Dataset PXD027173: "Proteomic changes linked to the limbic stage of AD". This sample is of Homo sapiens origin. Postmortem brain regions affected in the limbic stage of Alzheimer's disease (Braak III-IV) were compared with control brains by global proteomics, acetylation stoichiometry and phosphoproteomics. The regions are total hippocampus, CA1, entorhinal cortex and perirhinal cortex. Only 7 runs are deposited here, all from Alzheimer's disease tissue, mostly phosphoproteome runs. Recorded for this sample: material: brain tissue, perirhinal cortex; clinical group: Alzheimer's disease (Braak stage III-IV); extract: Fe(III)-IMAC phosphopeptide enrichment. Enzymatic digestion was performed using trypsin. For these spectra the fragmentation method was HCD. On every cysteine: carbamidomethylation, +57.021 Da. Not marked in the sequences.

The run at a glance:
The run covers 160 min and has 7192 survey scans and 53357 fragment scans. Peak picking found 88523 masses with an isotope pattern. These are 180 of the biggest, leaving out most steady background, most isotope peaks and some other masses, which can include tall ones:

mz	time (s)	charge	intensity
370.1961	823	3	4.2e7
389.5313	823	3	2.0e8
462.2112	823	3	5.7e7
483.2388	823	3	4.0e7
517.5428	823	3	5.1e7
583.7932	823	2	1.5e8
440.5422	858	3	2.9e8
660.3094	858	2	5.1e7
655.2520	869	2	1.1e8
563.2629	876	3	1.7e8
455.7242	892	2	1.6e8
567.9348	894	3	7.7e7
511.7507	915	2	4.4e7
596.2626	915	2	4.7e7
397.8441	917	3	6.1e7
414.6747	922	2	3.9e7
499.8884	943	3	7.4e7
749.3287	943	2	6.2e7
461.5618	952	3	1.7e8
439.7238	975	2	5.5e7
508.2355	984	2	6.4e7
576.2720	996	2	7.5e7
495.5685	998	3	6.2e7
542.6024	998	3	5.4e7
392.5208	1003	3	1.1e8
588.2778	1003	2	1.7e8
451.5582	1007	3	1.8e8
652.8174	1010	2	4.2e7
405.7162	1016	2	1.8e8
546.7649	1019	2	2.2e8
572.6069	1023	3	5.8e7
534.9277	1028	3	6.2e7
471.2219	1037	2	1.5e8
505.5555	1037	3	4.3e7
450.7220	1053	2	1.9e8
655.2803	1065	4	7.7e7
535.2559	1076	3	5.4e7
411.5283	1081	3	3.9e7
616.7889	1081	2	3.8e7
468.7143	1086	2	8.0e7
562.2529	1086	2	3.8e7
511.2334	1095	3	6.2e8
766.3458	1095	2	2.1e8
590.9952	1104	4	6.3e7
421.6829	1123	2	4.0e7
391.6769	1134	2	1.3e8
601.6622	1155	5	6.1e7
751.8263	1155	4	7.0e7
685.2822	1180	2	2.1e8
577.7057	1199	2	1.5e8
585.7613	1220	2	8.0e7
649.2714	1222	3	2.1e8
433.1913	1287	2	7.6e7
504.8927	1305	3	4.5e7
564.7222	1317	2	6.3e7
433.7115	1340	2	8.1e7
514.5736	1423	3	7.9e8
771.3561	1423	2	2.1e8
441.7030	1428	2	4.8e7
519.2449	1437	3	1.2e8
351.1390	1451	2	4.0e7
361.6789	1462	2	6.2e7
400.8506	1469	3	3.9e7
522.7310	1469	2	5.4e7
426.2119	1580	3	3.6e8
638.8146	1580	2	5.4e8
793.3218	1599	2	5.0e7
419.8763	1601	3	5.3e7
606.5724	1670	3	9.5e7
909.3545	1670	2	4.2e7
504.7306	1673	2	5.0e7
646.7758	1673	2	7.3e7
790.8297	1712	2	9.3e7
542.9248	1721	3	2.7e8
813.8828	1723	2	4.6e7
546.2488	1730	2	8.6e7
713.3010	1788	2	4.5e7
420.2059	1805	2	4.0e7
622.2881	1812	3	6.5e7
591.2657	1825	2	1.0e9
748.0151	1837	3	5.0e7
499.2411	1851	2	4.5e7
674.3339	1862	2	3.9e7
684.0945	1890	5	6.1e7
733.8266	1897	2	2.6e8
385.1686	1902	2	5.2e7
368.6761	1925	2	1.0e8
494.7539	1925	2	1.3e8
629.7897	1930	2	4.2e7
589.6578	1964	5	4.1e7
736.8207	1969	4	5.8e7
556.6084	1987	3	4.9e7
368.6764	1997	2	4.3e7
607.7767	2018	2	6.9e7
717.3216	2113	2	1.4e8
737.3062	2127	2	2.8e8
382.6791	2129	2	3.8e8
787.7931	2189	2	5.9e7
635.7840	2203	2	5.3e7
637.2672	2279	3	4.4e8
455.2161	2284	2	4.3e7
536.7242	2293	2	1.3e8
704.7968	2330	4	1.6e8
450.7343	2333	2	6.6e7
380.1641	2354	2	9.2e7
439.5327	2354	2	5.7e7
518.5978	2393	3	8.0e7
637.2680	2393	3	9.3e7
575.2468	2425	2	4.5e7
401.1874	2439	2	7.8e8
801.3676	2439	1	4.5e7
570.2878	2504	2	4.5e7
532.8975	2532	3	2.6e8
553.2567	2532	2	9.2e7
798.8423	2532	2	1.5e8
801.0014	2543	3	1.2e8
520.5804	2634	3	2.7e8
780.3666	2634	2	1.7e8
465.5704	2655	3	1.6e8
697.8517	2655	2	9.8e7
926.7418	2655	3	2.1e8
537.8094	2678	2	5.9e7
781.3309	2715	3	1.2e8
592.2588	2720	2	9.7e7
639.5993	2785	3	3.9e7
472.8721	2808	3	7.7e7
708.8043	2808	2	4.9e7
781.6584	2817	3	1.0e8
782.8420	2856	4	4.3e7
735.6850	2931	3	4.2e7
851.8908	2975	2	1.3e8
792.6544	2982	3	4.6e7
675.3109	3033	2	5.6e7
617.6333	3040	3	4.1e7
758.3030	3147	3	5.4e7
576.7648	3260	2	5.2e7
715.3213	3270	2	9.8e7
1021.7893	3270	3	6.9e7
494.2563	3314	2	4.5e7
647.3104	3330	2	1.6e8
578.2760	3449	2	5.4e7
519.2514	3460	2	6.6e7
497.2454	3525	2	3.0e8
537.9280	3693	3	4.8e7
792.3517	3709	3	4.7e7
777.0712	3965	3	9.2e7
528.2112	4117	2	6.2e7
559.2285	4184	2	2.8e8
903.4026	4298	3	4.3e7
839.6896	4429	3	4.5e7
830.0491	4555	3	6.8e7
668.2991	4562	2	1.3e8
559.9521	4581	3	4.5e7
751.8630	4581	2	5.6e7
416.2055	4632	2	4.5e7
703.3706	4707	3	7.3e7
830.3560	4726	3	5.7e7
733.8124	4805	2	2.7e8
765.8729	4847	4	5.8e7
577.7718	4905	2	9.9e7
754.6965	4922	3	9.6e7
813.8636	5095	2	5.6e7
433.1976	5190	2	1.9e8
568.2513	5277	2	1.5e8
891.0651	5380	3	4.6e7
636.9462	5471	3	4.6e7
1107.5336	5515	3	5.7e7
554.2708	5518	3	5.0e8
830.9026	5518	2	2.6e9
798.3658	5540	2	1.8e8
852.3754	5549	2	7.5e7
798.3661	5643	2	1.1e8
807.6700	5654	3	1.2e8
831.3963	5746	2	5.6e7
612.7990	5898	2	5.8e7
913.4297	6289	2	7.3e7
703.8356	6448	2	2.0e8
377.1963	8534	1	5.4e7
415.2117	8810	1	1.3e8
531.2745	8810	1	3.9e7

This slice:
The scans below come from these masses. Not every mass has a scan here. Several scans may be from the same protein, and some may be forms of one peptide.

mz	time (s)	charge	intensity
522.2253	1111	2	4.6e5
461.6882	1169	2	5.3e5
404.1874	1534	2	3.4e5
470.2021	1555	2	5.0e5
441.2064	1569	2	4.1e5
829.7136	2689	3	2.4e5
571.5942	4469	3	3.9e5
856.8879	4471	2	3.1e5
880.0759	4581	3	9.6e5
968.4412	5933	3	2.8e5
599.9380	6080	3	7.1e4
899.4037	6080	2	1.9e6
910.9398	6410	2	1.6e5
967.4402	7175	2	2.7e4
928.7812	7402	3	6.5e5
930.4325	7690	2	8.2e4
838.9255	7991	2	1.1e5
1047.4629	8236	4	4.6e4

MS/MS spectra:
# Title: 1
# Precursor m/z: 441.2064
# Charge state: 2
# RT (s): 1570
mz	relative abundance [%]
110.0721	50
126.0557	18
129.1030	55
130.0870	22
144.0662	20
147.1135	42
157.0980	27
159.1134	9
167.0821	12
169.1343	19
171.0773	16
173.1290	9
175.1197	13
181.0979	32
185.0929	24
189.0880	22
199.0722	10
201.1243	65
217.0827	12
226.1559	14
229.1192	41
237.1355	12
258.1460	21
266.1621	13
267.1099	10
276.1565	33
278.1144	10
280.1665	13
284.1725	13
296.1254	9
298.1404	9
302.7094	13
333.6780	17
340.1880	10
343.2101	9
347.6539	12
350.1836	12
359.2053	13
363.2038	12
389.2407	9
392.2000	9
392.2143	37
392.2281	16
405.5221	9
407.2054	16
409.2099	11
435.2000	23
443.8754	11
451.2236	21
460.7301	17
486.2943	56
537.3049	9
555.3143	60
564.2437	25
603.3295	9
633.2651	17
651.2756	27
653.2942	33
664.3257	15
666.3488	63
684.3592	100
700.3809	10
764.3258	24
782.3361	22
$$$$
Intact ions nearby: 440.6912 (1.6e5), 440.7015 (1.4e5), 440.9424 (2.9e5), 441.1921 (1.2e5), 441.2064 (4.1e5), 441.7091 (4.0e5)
Suggested sequence: VES(+79.97)PLEK, confident, 99%
From: Phospholipid phosphatase-related protein type 5 (PLPPR5, Q32ZL2)
Identified fragments: y1+ 147.11 | y2+ 276.16 | y3+ 389.24 | y4+ 486.29 | y5+ 653.29 | y6+ 782.34 | b2+ 229.12 | y1-H2O+ 129.10 | y1-NH3+ 130.09 | y2-H2O+ 258.15 | y5-H3PO4+ 555.31 | y6-H3PO4+ 684.36 | y6-H2O+ 764.33 | b3-H3PO4+ 298.14 | a2+ 201.12 | parent-H3PO4++ 392.21 | int PLE 340.19

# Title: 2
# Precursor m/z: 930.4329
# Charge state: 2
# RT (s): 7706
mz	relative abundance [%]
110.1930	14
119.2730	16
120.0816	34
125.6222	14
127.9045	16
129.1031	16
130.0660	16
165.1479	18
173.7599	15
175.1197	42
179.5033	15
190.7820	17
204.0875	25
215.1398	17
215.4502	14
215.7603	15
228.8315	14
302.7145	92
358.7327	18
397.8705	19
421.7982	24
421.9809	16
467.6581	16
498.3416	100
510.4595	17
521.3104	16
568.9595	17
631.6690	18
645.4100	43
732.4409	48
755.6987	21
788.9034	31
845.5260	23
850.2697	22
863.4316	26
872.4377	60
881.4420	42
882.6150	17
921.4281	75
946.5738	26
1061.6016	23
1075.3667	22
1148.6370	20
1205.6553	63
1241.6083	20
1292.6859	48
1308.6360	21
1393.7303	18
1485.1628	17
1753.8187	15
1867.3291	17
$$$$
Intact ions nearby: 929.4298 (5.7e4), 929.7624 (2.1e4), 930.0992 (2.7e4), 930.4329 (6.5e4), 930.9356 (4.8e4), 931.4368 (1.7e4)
Suggested sequence: QGS(+79.97)NTSGSDTLSFPLLR, fairly confident, 95%
From: Ankyrin repeat and IBR domain-containing protein 1 (ANKIB1, Q9P2G1)
Identified fragments: y1+ 175.12 | y4+ 498.34 | y5+ 645.41 | y6+ 732.44 | y7+ 845.53 | y8+ 946.57 | y9+ 1061.60 | y10+ 1148.64 | y11+ 1205.66 | y12+ 1292.69 | y13+ 1393.73 | y15-H3PO4++ 788.90 | parent-H3PO4++ 881.44 | parent-H2O++ 921.43 | int TL 215.14 | Imm-F 120.08

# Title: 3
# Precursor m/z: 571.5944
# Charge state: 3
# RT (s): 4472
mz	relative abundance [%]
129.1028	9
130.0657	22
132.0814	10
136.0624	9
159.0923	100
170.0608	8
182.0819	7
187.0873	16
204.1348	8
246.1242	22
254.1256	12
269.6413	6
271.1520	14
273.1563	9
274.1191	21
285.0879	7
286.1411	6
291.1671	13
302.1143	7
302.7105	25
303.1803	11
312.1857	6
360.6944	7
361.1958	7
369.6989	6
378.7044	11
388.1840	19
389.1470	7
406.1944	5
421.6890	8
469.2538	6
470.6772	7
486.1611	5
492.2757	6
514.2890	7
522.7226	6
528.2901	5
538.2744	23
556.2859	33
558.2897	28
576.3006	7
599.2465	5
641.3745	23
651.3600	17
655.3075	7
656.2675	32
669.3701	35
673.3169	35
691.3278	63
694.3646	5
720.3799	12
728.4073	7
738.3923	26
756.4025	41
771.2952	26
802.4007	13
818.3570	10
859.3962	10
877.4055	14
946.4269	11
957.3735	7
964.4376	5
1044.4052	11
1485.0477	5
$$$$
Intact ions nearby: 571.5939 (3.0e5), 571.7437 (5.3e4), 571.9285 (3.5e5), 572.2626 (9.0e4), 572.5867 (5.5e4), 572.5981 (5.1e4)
Suggested sequence: NRPTSISWDGLDS(+79.97)GK, confident, 98%
From: Phosphatidylethanolamine-binding protein 1 (PEBP1, P30086)
Identified fragments: y2+ 204.13 | y4+ 486.16 | y5+ 599.25 | y6+ 656.27 | y7+ 771.30 | y8+ 957.37 | y9+ 1044.41 | b2+ 271.15 | b4+ 469.25 | b5+ 556.29 | b6+ 669.37 | b7+ 756.40 | b7++ 378.70 | y1-H2O+ 129.10 | y3-H3PO4+ 273.16 | y4-H3PO4+ 388.18 | y6-H3PO4+ 558.29 | y7-H3PO4+ 673.32 | y8-H3PO4+ 859.40 | y8-NH3++ 470.68 | y9-H3PO4+ 946.43 | b2-NH3+ 254.13 | b5-H2O+ 538.27 | b5-H2O++ 269.64 | b6-H2O+ 651.36 | b7-H2O+ 738.39 | b7-H2O++ 369.70 | a5+ 528.29 | a6+ 641.37 | a7+ 728.41 | int SW-CO 246.12 | int SW 274.12 | int PTS 286.14 | int WD 302.11 | int SWD 389.15 | Imm-W 159.09

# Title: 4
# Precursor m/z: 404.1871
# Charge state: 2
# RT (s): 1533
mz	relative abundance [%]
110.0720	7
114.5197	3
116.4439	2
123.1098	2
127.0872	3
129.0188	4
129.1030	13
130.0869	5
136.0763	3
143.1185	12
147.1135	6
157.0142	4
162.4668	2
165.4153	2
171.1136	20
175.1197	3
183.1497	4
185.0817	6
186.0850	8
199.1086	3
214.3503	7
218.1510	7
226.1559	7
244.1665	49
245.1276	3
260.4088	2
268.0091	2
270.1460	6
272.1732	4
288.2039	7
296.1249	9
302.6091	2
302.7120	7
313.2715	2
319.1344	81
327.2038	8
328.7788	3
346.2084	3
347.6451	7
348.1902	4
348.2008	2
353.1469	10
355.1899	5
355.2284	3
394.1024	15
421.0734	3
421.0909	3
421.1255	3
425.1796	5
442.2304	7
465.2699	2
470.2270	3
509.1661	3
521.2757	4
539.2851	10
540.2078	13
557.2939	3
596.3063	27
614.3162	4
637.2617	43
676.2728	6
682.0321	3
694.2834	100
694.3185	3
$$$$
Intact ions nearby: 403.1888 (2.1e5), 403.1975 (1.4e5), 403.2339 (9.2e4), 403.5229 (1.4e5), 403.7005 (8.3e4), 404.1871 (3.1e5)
Suggested sequence: LGPDT(+79.97)PK, confident, 99%
From: Hamartin (TSC1, Q92574)
Identified fragments: y1+ 147.11 | y2+ 244.17 | y3+ 425.18 | y4+ 540.21 | y5+ 637.26 | y5++ 319.13 | y6+ 694.28 | y6++ 347.65 | b2+ 171.11 | y1-H2O+ 129.10 | y1-NH3+ 130.09 | y2-H2O+ 226.16 | y3-H3PO4+ 327.20 | y4-H3PO4+ 442.23 | y5-H3PO4+ 539.29 | y5-H3PO4++ 270.15 | y6-H3PO4+ 596.31 | y6-H2O+ 676.27 | a2+ 143.12 | int PDT(+79.97) 394.10

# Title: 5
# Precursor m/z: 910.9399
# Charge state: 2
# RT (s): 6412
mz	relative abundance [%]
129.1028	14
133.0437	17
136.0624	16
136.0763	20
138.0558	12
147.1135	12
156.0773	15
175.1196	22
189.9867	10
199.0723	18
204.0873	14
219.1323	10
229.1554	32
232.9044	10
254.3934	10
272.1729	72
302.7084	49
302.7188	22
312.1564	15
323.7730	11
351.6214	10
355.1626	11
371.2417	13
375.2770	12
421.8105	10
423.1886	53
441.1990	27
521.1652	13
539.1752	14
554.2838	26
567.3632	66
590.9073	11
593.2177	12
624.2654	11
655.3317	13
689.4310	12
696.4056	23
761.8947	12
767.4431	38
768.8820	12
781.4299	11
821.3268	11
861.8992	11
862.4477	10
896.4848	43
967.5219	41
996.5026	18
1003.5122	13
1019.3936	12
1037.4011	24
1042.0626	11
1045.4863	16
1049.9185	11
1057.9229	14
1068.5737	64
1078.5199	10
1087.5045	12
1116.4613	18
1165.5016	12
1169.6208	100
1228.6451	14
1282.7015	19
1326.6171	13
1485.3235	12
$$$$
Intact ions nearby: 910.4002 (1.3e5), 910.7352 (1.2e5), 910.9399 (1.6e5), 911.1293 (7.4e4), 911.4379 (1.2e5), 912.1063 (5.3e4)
Suggested sequence: ELS(+79.97)EITTAEAEPVVPR, confident, 99%
From: Hamartin (TSC1, Q92574)
Identified fragments: y1+ 175.12 | y2+ 272.17 | y3+ 371.24 | y5+ 567.36 | y6+ 696.41 | y7+ 767.44 | y8+ 896.48 | y9+ 967.52 | y10+ 1068.57 | y11+ 1169.62 | y12+ 1282.70 | b4+ 539.18 | b3-H3PO4+ 312.16 | b4-H3PO4+ 441.20 | b4-H2O+ 521.17 | b5-H3PO4+ 554.28 | b6-H3PO4+ 655.33

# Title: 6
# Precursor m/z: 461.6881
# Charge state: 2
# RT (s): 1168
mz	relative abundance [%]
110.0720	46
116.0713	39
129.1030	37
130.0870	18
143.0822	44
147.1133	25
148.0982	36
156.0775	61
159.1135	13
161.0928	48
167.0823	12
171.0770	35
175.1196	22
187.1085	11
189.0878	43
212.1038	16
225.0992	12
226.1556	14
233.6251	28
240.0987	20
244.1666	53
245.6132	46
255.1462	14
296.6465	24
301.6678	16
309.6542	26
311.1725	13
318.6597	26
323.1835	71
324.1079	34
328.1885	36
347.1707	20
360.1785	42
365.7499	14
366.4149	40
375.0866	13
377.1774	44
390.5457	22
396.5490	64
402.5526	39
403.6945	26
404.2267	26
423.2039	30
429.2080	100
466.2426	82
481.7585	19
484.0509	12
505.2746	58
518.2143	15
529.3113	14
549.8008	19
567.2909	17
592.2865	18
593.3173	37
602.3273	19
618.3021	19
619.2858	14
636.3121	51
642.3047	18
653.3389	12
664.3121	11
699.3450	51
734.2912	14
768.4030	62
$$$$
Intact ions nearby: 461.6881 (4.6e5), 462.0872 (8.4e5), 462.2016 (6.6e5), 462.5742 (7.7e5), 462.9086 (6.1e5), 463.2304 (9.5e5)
Suggested sequence: STS(+79.97)TPNVH, leaning, 80%; STST(+79.97)PNVH, doubtful, 15%
From: RAF proto-oncogene serine/threonine-protein kinase (RAF1, P04049) (or a close relative)
Identified fragments, assuming the first: y1+ 156.08 | y2+ 255.15 | y4+ 466.24 | y4++ 233.63 | y5+ 567.29 | y6+ 734.29 | b2+ 189.09 | y6-H3PO4+ 636.31 | y6-H3PO4++ 318.66 | b2-H2O+ 171.08 | a2+ 161.09 | int PNV 311.17 | Imm-H 110.07

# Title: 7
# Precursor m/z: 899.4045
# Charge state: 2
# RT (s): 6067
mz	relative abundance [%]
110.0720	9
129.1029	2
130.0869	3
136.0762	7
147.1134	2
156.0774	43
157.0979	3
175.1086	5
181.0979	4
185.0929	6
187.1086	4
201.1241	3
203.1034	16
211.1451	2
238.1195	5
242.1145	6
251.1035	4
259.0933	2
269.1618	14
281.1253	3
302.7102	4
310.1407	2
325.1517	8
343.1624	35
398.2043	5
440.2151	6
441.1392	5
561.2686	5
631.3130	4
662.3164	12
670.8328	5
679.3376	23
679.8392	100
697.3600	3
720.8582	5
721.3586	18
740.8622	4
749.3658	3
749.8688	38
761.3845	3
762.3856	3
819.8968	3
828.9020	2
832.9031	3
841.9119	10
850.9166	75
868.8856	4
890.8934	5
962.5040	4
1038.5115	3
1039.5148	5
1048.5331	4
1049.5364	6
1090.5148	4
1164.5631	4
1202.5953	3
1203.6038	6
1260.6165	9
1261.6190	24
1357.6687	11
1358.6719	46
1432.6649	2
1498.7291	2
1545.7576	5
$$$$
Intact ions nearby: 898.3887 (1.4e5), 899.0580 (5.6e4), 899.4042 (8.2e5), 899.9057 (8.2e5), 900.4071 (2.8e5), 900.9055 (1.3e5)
Suggested sequence: TTGT(+79.97)PPDSSLVTYELH, confident, 99%
From: Dynactin subunit 2 (DCTN2, Q13561)
Identified fragments: y1+ 156.08 | y2+ 269.16 | y3+ 398.20 | y4+ 561.27 | y5+ 662.32 | y6+ 761.38 | y9+ 1048.53 | y11+ 1260.62 | y12+ 1357.67 | y12++ 679.34 | b2+ 203.10 | b4+ 441.14 | y13-H3PO4++ 720.86 | y14-H3PO4++ 749.37 | b2-H2O+ 185.09 | b3-H2O+ 242.11 | b4-H3PO4+ 343.16 | b5-H3PO4+ 440.22 | b11-H3PO4+ 1038.51 | a2+ 175.11 | parent-NH3++ 890.89 | int PPD 310.14 | Imm-H 110.07 | Imm-Y 136.08

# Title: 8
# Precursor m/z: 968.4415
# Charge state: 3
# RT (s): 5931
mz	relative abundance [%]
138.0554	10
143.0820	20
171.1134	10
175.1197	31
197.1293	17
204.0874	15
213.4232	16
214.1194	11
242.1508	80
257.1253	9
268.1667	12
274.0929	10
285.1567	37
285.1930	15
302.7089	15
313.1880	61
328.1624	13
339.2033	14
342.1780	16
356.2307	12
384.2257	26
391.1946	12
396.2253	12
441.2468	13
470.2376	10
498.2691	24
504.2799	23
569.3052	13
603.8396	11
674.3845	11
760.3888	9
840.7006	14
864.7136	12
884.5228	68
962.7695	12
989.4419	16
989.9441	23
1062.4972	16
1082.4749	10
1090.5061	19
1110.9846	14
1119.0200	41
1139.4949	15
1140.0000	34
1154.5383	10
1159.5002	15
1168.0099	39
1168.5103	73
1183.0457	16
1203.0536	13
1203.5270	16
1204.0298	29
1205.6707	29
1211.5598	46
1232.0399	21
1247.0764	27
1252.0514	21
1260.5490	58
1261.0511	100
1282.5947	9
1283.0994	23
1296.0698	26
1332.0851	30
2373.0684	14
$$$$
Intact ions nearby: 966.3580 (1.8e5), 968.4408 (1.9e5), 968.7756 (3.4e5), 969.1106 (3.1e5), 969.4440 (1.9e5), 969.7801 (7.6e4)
Suggested sequence: AAVAAGGAGGGGEGSTDGGMS(+79.97)PSHPLGILTDR, confident, 98%
From: Protein phosphatase 1 regulatory subunit 3F (PPP1R3F, Q6ZSY5)
Identified fragments: y1+ 175.12 | y3+ 391.19 | y4+ 504.28 | y6+ 674.38 | y8+ 884.52 | y11+ 1205.67 | y19++ 989.44 | y21++ 1082.47 | y22++ 1110.98 | y23++ 1139.49 | y24++ 1168.01 | y25++ 1203.53 | y26++ 1232.04 | y27++ 1260.55 | y28++ 1296.07 | b2+ 143.08 | b3+ 242.15 | b4+ 313.19 | b5+ 384.23 | b6+ 441.25 | b7+ 498.27 | b8+ 569.31 | y15-H3PO4++ 760.39 | y23-H3PO4++ 1090.51 | y24-H3PO4++ 1119.02 | y24-NH3++ 1159.50 | y25-H3PO4++ 1154.54 | y26-H3PO4++ 1183.05 | y27-H3PO4++ 1211.56 | y28-H3PO4++ 1247.08 | y29-H3PO4++ 1282.59 | a4+ 285.19 | a5+ 356.23 | parent-NH3+++ 962.77 | int AV 171.11 | int AAGG 257.13 | int PLG 268.17 | y19++ iso1 989.94 | y23++ iso1 1140.00 | y24++ iso1 1168.51 | y25++ iso1 1204.03 | y27++ iso1 1261.05 | y29-H3PO4++ iso1 1283.10

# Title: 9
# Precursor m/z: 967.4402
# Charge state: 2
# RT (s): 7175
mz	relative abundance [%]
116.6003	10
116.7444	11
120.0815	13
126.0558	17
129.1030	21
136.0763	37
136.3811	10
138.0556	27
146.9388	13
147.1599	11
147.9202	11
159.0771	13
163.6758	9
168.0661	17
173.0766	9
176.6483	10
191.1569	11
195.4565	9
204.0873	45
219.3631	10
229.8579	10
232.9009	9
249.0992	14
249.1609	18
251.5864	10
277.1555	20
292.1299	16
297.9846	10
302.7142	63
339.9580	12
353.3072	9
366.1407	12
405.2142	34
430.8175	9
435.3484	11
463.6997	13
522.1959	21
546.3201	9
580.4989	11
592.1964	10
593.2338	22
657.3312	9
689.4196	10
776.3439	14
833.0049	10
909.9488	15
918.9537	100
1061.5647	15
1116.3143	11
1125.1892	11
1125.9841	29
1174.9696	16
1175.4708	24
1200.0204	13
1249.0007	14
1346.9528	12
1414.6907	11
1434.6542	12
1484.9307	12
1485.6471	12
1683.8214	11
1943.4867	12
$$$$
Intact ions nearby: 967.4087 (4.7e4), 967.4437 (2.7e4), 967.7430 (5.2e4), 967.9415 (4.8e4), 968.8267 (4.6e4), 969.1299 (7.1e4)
Suggested sequence: (-17.03)-QHASDALS(+79.97)PVLAEETFR, fairly confident, 90%
From: Trafficking kinesin-binding protein 2 (TRAK2, O60296)
Identified fragments: y9+ 1061.56 | b2+ 249.10 | b5+ 522.20 | b6+ 593.23 | Imm-F 120.08

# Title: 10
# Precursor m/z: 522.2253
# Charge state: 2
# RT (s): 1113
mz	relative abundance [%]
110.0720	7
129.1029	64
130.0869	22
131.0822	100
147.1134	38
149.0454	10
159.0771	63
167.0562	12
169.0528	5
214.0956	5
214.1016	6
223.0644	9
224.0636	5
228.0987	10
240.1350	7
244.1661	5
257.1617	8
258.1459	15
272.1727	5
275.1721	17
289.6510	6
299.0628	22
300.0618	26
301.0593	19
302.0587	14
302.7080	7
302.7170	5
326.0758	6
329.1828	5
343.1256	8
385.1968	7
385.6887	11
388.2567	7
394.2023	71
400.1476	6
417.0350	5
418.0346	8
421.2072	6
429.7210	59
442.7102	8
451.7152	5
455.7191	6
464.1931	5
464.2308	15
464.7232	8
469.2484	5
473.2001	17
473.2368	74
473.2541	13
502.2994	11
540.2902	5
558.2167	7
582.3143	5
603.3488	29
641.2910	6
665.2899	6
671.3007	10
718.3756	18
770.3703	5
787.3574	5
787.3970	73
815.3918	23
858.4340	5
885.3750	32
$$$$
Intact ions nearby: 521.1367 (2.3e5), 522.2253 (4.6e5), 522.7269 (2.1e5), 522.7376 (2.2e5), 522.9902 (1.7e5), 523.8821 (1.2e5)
Suggested sequence: SAS(+79.97)DTNLQK, confident, 99%
From: Bridge-like lipid transfer protein family member 3B (BLTP3B, A0JNW5)
Identified fragments: y1+ 147.11 | y2+ 275.17 | y3+ 388.26 | y4+ 502.30 | y5+ 603.35 | y6+ 718.38 | y7+ 885.38 | b2+ 159.08 | b3+ 326.08 | y1-H2O+ 129.10 | y1-NH3+ 130.09 | y2-H2O+ 257.16 | y2-NH3+ 258.15 | y7-H3PO4+ 787.40 | y7-H3PO4++ 394.20 | y8-H3PO4+ 858.43 | y8-H3PO4++ 429.72 | b3-H3PO4+ 228.10 | b4-H3PO4+ 343.13 | b6-H3PO4+ 558.22 | b7-H3PO4+ 671.30 | a2+ 131.08 | parent-H3PO4++ 473.24 | int TNL 329.18

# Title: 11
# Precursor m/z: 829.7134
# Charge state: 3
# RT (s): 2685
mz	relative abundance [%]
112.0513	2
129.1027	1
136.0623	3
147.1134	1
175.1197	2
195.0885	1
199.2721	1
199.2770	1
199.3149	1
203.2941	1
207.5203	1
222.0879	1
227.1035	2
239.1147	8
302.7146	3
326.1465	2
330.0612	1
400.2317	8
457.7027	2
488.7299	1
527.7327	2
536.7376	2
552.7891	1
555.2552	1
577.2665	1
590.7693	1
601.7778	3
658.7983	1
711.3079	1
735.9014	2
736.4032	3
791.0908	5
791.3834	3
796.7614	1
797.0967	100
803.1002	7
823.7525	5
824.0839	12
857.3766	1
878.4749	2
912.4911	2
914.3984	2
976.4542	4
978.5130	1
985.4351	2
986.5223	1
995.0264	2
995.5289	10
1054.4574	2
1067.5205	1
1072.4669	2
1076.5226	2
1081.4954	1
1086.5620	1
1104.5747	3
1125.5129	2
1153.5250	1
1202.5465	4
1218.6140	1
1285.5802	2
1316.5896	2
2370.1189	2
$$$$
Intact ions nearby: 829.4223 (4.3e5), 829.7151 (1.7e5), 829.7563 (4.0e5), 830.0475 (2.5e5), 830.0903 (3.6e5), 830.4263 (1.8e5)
Suggested sequence: THSAASSSQGASVNPEPLHSS(+79.97)LDK, tentative, 45%; THSAASSSQGASVNPEPLHS(+79.97)SLDK, tentative, 45%
From: Hamartin (TSC1, Q92574)
Identified fragments, assuming the first: y1+ 147.11 | y8+ 976.45 | y8++ 488.73 | y10+ 1202.55 | y10++ 601.78 | y11+ 1316.59 | y11++ 658.80 | y21++ 1081.50 | b2+ 239.11 | b3+ 326.15 | b6+ 555.26 | b9+ 857.38 | b10+ 914.40 | b10++ 457.70 | b11+ 985.44 | b12+ 1072.47 | b12++ 536.74 | b14+ 1285.58 | y1-H2O+ 129.10 | y8-H3PO4+ 878.47 | y10-H3PO4+ 1104.57 | y10-H3PO4++ 552.79 | y11-H3PO4+ 1218.61 | b8-H2O+ 711.31 | b12-H2O+ 1054.46 | b12-H2O++ 527.73 | b13-H2O+ 1153.53 | b13-H2O++ 577.27

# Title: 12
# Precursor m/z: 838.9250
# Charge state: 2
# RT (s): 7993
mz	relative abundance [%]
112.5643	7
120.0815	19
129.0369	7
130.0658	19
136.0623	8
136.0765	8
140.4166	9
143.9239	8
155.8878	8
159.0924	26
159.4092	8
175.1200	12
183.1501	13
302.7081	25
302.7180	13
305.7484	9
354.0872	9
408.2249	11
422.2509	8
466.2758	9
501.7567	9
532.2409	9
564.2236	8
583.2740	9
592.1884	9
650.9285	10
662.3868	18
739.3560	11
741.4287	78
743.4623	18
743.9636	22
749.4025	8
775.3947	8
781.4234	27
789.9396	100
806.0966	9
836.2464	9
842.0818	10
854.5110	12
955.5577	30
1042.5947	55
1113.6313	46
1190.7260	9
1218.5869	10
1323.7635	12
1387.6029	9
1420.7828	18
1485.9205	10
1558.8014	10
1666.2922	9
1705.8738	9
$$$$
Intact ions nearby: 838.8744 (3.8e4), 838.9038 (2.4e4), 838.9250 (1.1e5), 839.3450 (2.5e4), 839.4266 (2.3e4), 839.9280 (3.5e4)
Suggested sequence: WS(+79.97)PIASTLPELVQR, confident, 99%
From: Dynactin subunit 2 (DCTN2, Q13561)
Identified fragments: y1+ 175.12 | y6+ 741.43 | y7+ 854.51 | y8+ 955.56 | y9+ 1042.59 | y10+ 1113.63 | y12+ 1323.76 | y12++ 662.39 | b2+ 354.09 | b4+ 564.22 | parent-H3PO4++ 789.94 | Imm-W 159.09

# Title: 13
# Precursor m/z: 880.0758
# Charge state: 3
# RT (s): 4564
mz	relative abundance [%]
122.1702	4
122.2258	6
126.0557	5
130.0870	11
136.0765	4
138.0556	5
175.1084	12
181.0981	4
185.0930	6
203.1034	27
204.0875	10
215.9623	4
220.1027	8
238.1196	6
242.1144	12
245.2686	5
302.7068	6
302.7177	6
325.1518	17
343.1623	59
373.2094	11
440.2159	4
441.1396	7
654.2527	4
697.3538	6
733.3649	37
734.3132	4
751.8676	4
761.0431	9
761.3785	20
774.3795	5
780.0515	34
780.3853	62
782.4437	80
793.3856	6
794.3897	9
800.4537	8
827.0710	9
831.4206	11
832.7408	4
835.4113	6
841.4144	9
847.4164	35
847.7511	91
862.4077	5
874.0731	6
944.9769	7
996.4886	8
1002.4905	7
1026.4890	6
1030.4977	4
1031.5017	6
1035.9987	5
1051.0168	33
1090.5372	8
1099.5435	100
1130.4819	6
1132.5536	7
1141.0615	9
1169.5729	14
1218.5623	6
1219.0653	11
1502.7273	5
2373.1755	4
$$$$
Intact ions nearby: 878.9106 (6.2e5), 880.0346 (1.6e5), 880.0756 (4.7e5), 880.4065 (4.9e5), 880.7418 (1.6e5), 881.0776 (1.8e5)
Relative to scan 7, the neutral mass is about 840.41 Da heavier. Shared peaks include scan 7's b2+ and b4+. Moved by the same mass, divided by the ion's charge: that scan's y1+ to 996.49 (y8+ here), y5+ to 1502.73 (y12+ here), y12++ to 1099.54 (y19++ here).
Suggested sequence: TTGT(+79.97)PPDSSLVTYELHSRPEQDK, fairly confident, 90%
From: Dynactin subunit 2 (DCTN2, Q13561)
Identified fragments: y8+ 996.49 | y12+ 1502.73 | y12++ 751.87 | y16++ 944.98 | y17++ 1002.49 | y18++ 1051.02 | y19++ 1099.54 | y21++ 1218.56 | b2+ 203.10 | b4+ 441.14 | y1-NH3+ 130.09 | y7-H2O+ 841.41 | y19-H2O++ 1090.54 | y20-H3PO4++ 1141.06 | y21-H3PO4++ 1169.57 | b2-H2O+ 185.09 | b3-H2O+ 242.11 | b4-H3PO4+ 343.16 | b5-H3PO4+ 440.22 | a2+ 175.11 | parent-H3PO4+++ 847.42 | parent-H2O+++ 874.07 | Imm-Y 136.08 | parent-H3PO4+++ iso1 847.75 | y21++ iso1 1219.07

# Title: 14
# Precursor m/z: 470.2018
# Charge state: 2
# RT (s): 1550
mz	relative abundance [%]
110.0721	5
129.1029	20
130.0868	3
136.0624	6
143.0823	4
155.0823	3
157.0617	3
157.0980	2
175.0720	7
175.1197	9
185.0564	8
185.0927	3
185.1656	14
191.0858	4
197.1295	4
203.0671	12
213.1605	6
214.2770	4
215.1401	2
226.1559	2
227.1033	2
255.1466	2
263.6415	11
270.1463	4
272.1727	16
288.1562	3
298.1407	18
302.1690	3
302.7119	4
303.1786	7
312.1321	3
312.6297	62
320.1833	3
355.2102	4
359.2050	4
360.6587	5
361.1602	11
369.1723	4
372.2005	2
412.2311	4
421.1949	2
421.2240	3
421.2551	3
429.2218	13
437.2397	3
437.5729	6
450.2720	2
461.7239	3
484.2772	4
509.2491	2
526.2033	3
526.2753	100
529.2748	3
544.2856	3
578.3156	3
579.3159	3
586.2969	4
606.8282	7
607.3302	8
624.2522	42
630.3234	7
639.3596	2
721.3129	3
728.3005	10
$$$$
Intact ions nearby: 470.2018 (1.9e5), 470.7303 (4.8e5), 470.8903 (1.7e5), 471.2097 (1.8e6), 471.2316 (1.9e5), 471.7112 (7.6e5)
Suggested sequence: DSLPGS(+79.97)QR, fairly confident, 95%
From: Hamartin (TSC1, Q92574)
Identified fragments: y1+ 175.12 | y2+ 303.18 | y5+ 624.25 | y5++ 312.63 | y6++ 369.17 | b2+ 203.07 | y3-H3PO4+ 372.20 | y4-H3PO4+ 429.22 | y5-H3PO4+ 526.28 | y5-H3PO4++ 263.64 | y6-H3PO4+ 639.36 | y6-H3PO4++ 320.18 | y6-NH3++ 360.66 | b2-H2O+ 185.06 | b3-H2O+ 298.14 | a2+ 175.07 | a3+ 288.16 | int PG 155.08

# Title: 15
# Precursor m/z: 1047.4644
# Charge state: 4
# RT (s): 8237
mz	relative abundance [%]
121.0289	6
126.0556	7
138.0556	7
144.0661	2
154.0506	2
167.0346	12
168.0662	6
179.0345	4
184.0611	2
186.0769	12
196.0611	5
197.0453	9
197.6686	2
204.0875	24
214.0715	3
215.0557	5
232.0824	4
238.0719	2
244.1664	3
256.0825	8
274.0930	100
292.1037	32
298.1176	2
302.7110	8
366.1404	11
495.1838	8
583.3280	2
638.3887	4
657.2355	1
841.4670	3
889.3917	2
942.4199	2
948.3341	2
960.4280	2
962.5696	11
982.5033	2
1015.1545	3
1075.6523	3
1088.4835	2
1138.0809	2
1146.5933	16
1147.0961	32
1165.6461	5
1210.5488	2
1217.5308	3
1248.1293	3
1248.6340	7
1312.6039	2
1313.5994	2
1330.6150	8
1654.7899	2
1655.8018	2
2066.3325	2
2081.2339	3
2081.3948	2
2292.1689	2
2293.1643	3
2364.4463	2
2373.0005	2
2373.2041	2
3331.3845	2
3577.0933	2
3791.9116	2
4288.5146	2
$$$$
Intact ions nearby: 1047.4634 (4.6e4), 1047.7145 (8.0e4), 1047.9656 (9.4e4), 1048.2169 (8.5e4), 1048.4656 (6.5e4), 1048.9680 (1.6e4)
Suggested sequence: unidentified

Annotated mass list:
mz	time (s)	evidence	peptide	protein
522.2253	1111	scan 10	SAS(+79.97)DTNLQK	BLTP3B
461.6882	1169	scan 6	STS(+79.97)TPNVH (site uncertain)	RAF1 (or a close relative)
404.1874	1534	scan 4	LGPDT(+79.97)PK	TSC1
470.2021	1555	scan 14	DSLPGS(+79.97)QR	TSC1
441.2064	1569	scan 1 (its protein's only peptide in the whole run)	VES(+79.97)PLEK	PLPPR5 (rests on one peptide)
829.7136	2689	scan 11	THSAASSSQGASVNPEPLHSS(+79.97)LDK (site uncertain)	TSC1
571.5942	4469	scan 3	NRPTSISWDGLDS(+79.97)GK	PEBP1
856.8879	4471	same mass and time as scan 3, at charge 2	NRPTSISWDGLDS(+79.97)GK	PEBP1
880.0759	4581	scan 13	TTGT(+79.97)PPDSSLVTYELHSRPEQDK	DCTN2
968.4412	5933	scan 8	AAVAAGGAGGGGEGSTDGGMS(+79.97)PSHPLGILTDR	PPP1R3F
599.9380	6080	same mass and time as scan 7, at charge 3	TTGT(+79.97)PPDSSLVTYELH	DCTN2
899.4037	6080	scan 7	TTGT(+79.97)PPDSSLVTYELH	DCTN2
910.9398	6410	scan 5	ELS(+79.97)EITTAEAEPVVPR	TSC1
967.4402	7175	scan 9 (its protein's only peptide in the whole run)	(-17.03)-QHASDALS(+79.97)PVLAEETFR	TRAK2 (rests on one peptide)
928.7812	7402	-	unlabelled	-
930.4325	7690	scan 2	QGS(+79.97)NTSGSDTLSFPLLR	ANKIB1
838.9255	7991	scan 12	WS(+79.97)PIASTLPELVQR	DCTN2
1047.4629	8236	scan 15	unlabelled	-

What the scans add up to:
- Scans 4, 5, 11 and 14: 4 peptides of Hamartin (TSC1, Q92574). These scans cover residues 485-500, 510-517 and 519-549 of its 1164 residues.
- Scans 7, 12 and 13: 3 peptides of Dynactin subunit 2 (DCTN2, Q13561). These scans cover residues 195-217 and 319-332 of its 401 residues.